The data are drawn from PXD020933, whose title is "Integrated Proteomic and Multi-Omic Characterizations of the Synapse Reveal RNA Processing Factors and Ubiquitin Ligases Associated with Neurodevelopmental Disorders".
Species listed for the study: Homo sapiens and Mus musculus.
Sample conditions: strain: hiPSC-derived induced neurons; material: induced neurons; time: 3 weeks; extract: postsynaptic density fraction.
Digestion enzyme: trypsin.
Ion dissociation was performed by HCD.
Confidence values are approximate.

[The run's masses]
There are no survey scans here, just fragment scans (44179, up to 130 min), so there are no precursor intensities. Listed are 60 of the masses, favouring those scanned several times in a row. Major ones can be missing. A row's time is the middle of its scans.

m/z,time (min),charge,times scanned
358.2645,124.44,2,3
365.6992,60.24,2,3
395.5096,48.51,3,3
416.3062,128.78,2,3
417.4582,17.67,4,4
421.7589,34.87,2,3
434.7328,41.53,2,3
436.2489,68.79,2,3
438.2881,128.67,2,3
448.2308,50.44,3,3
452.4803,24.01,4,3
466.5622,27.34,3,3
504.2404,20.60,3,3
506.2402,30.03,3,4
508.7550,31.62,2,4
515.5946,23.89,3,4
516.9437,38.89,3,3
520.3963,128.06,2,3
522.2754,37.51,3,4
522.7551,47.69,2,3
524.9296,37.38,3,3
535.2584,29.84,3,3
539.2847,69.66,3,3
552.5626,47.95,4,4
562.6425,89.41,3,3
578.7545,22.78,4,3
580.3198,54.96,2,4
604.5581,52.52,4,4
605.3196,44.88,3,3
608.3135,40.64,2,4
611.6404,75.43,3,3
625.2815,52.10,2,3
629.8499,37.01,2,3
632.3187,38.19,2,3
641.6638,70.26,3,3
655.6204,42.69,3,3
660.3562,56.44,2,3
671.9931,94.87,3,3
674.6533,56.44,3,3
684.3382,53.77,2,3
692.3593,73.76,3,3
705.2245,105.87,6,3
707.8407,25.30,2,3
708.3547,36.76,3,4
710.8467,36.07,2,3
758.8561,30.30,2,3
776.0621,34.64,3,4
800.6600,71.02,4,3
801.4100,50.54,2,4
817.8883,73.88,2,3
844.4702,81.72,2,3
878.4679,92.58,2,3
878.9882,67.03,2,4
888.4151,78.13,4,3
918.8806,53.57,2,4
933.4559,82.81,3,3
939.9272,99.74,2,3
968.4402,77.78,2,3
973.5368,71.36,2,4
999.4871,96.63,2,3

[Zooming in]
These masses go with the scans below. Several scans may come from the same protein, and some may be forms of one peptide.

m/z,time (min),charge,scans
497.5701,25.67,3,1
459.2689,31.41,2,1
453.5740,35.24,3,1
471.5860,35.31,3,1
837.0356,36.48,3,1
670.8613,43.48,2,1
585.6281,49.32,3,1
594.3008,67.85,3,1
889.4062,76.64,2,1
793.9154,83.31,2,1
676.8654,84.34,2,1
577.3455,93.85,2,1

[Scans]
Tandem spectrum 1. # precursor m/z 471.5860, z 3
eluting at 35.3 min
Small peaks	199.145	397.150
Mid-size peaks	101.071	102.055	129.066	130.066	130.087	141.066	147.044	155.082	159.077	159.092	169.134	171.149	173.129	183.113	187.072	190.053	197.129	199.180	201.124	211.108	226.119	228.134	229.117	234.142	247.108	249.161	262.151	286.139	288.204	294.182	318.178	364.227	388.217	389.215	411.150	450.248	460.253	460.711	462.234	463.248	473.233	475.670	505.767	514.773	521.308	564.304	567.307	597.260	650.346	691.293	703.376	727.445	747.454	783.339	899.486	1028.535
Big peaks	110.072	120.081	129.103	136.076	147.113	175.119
Possible sequences: {"GEVVEGDPDKVLR": 0.99}
Peaks accounted for: 175.119 is y1; 288.204 is y2; 727.445 is y6; 364.227 is y6++; 899.486 is y8; 450.248 is y8++; 1028.535 is y9; 514.773 is y9++; 564.304 is y10++; 187.072 is b2; 286.139 is b3; 783.339 is b8; 505.767 is y9-H2O++; 159.077 is a2; 102.055 is imm(E)

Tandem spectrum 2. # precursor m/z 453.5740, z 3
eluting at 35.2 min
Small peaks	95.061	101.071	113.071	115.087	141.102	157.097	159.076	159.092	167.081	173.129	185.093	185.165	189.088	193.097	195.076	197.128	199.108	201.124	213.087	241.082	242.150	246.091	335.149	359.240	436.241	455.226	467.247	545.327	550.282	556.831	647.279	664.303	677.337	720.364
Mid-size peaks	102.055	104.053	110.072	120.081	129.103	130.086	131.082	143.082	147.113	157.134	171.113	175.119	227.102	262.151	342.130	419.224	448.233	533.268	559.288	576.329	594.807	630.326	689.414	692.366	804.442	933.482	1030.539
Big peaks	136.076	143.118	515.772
Possible sequences: {"VAASPEDIKLC(cam)R": 0.99}
Peaks accounted for: 175.119 is y1; 335.149 is y2; 448.233 is y3; 576.329 is y4; 689.414 is y5; 804.442 is y6; 933.482 is y7; 467.247 is y7++; 1030.539 is y8; 515.772 is y8++; 559.288 is y9++; 594.807 is y10++; 630.326 is y11++; 171.113 is b2; 242.150 is b3; 550.282 is y9-H2O++; 143.118 is a2; 115.087 is int(AA-CO); 131.082 is int(AS-CO); 143.082 is int(AA); 157.097 is int(SP-CO); 159.076 is int(AS); 167.081 is int(SP-H2O); 185.093 is int(SP); 199.108 is int(PE-CO); 227.102 is int(PE); 342.130 is int(PED); 102.055 is imm(E)

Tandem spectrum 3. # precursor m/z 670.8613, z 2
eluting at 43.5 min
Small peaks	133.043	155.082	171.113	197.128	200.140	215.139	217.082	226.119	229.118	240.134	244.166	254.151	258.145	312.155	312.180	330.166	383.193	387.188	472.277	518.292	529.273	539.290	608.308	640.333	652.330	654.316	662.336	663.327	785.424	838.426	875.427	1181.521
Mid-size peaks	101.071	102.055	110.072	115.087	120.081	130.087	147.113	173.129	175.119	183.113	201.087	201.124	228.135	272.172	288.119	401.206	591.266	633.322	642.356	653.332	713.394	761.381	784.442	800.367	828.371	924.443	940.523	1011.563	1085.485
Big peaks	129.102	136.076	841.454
Possible sequences: {"LSEAVGAALQEPR": 0.99}
Peaks accounted for: 175.119 is y1; 272.172 is y2; 529.273 is y4; 642.356 is y5; 713.394 is y6; 784.442 is y7; 841.454 is y8; 1011.563 is y10; 201.124 is b2; 330.166 is b3; 401.206 is b4; 940.523 is b10; 183.113 is b2-H2O; 312.155 is b3-H2O; 383.193 is b4-H2O; 539.290 is b6-H2O; 173.129 is a2; 228.135 is int(AVG); 288.119 is int(SEA); 387.188 is int(SEAV); 101.071 is imm(Q); 102.055 is imm(E)
Apparently also in the isolation window: DGRPLC(cam)EPC(cam)YQDTLER [z=3] - 518.292 is y4; 633.322 is y5; 761.381 is y6; 828.371 is b7; 924.443 is y7; 1181.521 is y9

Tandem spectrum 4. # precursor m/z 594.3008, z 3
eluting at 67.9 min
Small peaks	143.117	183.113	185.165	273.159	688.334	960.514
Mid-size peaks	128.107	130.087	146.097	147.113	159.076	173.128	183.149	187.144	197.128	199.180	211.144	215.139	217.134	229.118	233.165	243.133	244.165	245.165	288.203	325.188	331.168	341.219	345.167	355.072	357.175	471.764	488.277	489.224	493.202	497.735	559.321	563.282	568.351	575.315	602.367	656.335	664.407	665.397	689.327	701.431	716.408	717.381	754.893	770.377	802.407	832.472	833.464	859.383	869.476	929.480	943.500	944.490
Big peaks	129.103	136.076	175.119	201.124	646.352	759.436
Possible sequences: {"(+26)-VFDKDGNGYISAAELR": 0.85, "none of these": 0.15}
Peaks accounted for: 175.119 is y1; 288.203 is y2; 488.277 is y4; 559.321 is y5; 646.352 is y6; 759.436 is y7; 273.159 is b2; 688.334 is b6; 245.165 is a2; 136.076 is imm(Y)

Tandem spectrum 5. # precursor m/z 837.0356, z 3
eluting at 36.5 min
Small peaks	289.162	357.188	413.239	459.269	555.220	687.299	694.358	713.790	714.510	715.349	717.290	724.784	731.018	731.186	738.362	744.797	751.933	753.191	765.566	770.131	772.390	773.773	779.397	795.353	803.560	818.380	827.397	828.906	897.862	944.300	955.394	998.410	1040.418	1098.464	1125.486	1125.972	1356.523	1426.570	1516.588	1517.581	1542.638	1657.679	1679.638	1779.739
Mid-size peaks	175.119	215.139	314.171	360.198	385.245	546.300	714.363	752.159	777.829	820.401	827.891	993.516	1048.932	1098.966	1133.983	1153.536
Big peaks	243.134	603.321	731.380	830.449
Possible sequences: {"LEAVTSNHDGGC(cam)DC(cam)YVQGSVANR": 0.99}
Peaks accounted for: 175.119 is y1; 289.162 is y2; 360.198 is y3; 459.269 is y4; 546.300 is y5; 603.321 is y6; 731.380 is y7; 830.449 is y8; 993.516 is y9; 1153.536 is y10; 1542.638 is y14; 1657.679 is y15; 897.862 is y16++; 998.410 is y18++; 1048.932 is y19++; 1098.464 is y20++; 1133.983 is y21++; 243.134 is b2; 314.171 is b3; 413.239 is b4; 1516.588 is b14; 1679.638 is b15; 714.363 is y7-NH3; 357.188 is y7-H2O++; 1040.418 is y19-NH3++; 215.139 is a2; 385.245 is a4; 1098.966 is y20++ isotope

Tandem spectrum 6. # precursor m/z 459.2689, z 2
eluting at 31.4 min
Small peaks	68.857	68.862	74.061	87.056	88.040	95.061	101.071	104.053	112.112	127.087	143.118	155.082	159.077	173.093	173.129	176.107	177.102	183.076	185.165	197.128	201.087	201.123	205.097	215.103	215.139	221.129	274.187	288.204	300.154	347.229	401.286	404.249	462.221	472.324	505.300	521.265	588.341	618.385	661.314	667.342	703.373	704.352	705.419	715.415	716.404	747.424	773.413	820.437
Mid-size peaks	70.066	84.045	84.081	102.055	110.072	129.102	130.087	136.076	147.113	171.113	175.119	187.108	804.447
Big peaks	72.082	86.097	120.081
Possible sequences: {"LGELTGTVK": 0.99}
Peaks accounted for: 147.113 is y1; 347.229 is y3; 404.249 is y4; 505.300 is y5; 618.385 is y6; 747.424 is y7; 804.447 is y8; 171.113 is b2; 300.154 is b3; 129.102 is y1-H2O; 130.087 is y1-NH3; 143.118 is a2; 72.082 is imm(V); 74.061 is imm(T); 84.045 is imm(E-H2O); 84.081 is imm(K-NH3); 86.097 is imm(L/I); 102.055 is imm(E)

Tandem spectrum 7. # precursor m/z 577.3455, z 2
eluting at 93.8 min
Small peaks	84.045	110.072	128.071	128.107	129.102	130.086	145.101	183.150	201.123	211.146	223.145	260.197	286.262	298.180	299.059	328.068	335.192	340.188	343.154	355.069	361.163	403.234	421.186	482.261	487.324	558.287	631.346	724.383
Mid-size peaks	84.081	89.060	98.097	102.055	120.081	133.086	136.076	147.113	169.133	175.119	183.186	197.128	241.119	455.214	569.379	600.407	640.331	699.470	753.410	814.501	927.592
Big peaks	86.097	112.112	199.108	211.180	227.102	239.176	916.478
Possible sequences: {"(+26)-EALDVLGAVLK": 0.90}
Peaks accounted for: 147.113 is y1; 260.197 is y2; 487.324 is y5; 600.407 is y6; 699.470 is y7; 814.501 is y8; 927.592 is y9; 227.102 is b2; 340.188 is b3; 455.214 is b4; 724.383 is b7; 129.102 is y1-H2O; 130.086 is y1-NH3; 128.071 is a1; 199.108 is a2; 84.045 is imm(E-H2O); 84.081 is imm(K-NH3); 86.097 is imm(L/I); 102.055 is imm(E)

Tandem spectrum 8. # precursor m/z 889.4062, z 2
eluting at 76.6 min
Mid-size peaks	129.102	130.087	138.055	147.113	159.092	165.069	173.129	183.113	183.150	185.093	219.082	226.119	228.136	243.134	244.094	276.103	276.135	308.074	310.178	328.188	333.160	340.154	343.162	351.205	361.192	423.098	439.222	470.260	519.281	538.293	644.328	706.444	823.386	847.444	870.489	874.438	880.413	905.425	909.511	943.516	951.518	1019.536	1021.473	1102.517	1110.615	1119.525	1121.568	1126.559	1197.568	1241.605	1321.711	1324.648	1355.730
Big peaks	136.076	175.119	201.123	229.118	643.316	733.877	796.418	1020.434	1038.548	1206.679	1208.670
Possible sequences: {"M(ox)C(cam)DFGISGYLVDSVAK": 0.90}
Peaks accounted for: 147.113 is y1; 519.281 is y5; 951.518 is y9; 1038.548 is y10; 1208.670 is y12; 1355.730 is y13; 308.074 is b2; 423.098 is b3; 129.102 is y1-H2O; 130.087 is y1-NH3; 201.123 is y2-NH3; 880.413 is p-H2O++; 136.076 is imm(Y)
Apparently also in the isolation window: DLVQDPSLLGGTISAYK [z=2] - 229.118 is b2; 310.178 is y2; 328.188 is b3; 796.418 is y8; 909.511 is y9; 1206.679 is y12; 1321.711 is y13

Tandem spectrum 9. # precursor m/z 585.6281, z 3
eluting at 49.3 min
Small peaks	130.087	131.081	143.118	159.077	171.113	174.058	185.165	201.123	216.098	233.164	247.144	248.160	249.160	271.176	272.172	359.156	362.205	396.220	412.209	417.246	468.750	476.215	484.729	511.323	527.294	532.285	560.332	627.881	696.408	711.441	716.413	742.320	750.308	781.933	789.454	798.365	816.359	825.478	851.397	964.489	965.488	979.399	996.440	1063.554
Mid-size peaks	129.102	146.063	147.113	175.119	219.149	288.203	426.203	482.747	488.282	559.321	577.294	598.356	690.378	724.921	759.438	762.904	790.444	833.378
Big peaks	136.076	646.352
Against scan 4, the neutral mass is about 26.02 Da lighter. The peaks in common include that scan's y1, y2, y4, y5, y6 and y7. Moved by the same mass: scan 4's b2 to 247.144.
Possible sequences: {"VFDKDGNGYISAAELR": 0.99}
Peaks accounted for: 175.119 is y1; 288.203 is y2; 417.246 is y3; 488.282 is y4; 559.321 is y5; 646.352 is y6; 759.438 is y7; 247.144 is b2; 833.378 is b8; 996.440 is b9; 271.176 is y2-NH3; 816.359 is b8-NH3; 219.149 is a2; 131.081 is int(SA-CO); 159.077 is int(SA); 201.123 is int(IS); 359.156 is int(DKD); 136.076 is imm(Y)

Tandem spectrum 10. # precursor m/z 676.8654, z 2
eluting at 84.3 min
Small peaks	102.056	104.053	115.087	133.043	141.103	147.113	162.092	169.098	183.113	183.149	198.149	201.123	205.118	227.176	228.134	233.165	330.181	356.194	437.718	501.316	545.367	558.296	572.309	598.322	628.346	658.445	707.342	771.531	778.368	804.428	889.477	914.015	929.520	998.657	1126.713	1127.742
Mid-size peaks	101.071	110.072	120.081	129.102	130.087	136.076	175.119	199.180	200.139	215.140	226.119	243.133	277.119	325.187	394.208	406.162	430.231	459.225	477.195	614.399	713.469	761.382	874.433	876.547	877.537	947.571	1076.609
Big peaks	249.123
Possible sequences: {"(+26)-SYEAYVLNIVR": 0.65, "none of these": 0.35}
Peaks accounted for: 175.119 is y1; 501.316 is y4; 614.399 is y5; 713.469 is y6; 947.571 is y8; 1076.609 is y9; 277.119 is b2; 406.162 is b3; 477.195 is b4; 249.123 is a2; 200.139 is int(LN-CO); 228.134 is int(LN); 102.056 is imm(E); 136.076 is imm(Y)

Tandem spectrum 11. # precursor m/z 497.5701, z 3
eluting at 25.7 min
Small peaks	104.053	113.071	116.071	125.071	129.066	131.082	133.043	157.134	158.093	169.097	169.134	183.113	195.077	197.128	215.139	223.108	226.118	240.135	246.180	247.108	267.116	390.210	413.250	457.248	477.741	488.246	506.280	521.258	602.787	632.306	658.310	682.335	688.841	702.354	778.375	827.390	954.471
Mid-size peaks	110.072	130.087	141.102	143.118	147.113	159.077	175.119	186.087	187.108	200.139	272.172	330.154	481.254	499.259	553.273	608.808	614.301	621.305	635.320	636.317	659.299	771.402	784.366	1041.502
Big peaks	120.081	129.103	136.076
Possible sequences: {"TGQYSGIYDC(cam)AKK": 0.99}
Peaks accounted for: 147.113 is y1; 506.280 is y4; 621.305 is y5; 784.366 is y6; 954.471 is y8; 477.741 is y8++; 1041.502 is y9; 521.258 is y9++; 602.787 is y10++; 159.077 is b2; 129.103 is y1-H2O; 130.087 is y1-NH3; 658.310 is y11-NH3++; 131.082 is a2; 133.043 is imm(C(cam)); 136.076 is imm(Y)

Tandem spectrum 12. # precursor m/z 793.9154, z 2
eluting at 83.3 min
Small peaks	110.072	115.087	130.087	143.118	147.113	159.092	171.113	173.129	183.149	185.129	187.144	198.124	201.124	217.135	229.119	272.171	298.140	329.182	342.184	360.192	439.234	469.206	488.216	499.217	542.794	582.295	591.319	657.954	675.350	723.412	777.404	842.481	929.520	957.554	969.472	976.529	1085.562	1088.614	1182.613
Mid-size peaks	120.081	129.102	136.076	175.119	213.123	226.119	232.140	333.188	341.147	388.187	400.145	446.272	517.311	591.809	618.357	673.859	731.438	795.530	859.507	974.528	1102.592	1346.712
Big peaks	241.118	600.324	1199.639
Possible sequences: {"(+26)-VDFPQDQLTALTGR": 0.85, "none of these": 0.15}
Peaks accounted for: 175.119 is y1; 232.140 is y2; 333.188 is y3; 446.272 is y4; 517.311 is y5; 618.357 is y6; 731.438 is y7; 859.507 is y8; 974.528 is y9; 1102.592 is y10; 1199.639 is y11; 600.324 is y11++; 1346.712 is y12; 673.859 is y12++; 241.118 is b2; 388.187 is b3; 969.472 is b8; 842.481 is y8-NH3; 1085.562 is y10-NH3; 542.794 is y10-H2O++; 1182.613 is y11-NH3; 591.319 is y11-H2O++; 591.809 is y11-NH3++; 213.123 is a2; 360.192 is a3; 185.129 is int(AL); 198.124 is int(PQ-CO); 226.119 is int(PQ); 341.147 is int(PQD); 469.206 is int(PQDQ); 488.216 is int(DFPQ); 120.081 is imm(F)

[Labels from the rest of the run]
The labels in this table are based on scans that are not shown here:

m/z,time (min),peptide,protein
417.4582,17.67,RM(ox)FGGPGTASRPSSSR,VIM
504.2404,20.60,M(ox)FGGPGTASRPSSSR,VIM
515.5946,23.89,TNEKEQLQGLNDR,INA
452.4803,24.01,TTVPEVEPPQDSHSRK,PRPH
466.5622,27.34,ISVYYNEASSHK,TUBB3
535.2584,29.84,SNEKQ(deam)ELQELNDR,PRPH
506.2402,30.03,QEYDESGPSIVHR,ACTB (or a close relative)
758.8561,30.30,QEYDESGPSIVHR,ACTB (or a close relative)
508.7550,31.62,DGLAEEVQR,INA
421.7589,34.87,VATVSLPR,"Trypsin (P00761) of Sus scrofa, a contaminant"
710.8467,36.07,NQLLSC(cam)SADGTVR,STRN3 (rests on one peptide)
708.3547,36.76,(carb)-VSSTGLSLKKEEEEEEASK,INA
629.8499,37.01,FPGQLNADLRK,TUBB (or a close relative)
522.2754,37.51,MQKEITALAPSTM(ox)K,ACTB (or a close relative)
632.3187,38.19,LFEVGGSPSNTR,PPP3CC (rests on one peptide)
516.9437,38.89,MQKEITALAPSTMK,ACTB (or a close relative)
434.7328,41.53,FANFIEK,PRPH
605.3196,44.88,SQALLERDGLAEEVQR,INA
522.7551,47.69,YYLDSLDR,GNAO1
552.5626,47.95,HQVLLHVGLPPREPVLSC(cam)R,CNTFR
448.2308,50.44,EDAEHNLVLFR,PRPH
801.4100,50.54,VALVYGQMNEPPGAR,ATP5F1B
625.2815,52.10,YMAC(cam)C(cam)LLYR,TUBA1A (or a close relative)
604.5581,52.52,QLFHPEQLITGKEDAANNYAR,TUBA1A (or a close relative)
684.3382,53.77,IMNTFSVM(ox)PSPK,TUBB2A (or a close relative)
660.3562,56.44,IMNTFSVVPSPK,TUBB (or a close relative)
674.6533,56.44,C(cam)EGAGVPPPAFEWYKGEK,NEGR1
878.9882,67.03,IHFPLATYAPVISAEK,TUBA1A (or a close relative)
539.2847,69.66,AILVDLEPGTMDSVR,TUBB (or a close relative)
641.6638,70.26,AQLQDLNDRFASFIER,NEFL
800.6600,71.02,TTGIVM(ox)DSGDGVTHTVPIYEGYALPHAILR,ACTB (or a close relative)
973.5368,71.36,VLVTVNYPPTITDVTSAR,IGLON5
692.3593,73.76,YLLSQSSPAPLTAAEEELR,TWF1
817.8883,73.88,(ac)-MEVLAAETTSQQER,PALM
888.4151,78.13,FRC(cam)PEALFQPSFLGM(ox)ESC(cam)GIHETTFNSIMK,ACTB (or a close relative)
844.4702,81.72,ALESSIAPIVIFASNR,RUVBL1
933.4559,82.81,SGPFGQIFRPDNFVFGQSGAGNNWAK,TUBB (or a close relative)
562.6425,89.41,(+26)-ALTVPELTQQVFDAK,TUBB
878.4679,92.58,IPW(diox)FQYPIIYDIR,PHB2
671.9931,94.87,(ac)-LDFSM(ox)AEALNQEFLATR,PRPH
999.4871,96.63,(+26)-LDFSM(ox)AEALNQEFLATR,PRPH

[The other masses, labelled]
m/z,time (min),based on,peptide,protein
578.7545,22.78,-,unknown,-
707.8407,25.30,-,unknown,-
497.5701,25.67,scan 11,TGQYSGIYDC(cam)AKK,SLC25A24
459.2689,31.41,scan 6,LGELTGTVK,TIMM44
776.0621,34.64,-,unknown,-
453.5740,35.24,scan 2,VAASPEDIKLC(cam)R,MRPS27
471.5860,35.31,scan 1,GEVVEGDPDKVLR,TIMM44
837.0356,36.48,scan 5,LEAVTSNHDGGC(cam)DC(cam)YVQGSVANR,SYT13
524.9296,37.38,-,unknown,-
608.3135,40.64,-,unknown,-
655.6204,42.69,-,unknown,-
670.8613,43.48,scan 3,LSEAVGAALQEPR,SLC18A3
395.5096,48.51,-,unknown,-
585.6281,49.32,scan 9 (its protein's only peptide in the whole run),VFDKDGNGYISAAELR,CALM1 (rests on one peptide)
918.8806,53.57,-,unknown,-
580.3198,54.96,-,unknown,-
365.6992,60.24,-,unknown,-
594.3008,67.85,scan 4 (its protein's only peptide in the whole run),(+26)-VFDKDGNGYISAAELR,CALM1 (rests on one peptide)
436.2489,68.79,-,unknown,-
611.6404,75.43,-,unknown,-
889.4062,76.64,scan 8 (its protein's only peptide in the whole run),M(ox)C(cam)DFGISGYLVDSVAK,MAP2K6 (or a close relative) (rests on one peptide)
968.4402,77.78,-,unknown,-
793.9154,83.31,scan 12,(+26)-VDFPQDQLTALTGR,MDH2
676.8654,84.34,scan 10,(+26)-SYEAYVLNIVR (uncertain),"ATP1B1, if the peptide is right"
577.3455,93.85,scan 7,(+26)-EALDVLGAVLK,MRPS27
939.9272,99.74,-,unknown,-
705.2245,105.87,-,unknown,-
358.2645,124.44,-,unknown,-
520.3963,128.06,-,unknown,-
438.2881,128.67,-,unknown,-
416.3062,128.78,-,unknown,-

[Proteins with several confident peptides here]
- Scans 1 and 6: 2 peptides of Mitochondrial import inner membrane translocase subunit TIM44 (TIMM44, O43615). These scans cover residues 122-130 and 406-418 of its 452 residues.
- Scans 2 and 7: 2 peptides of Small ribosomal subunit protein mS27 (MRPS27, Q92552). These scans cover residues 266-288 of its 414 residues.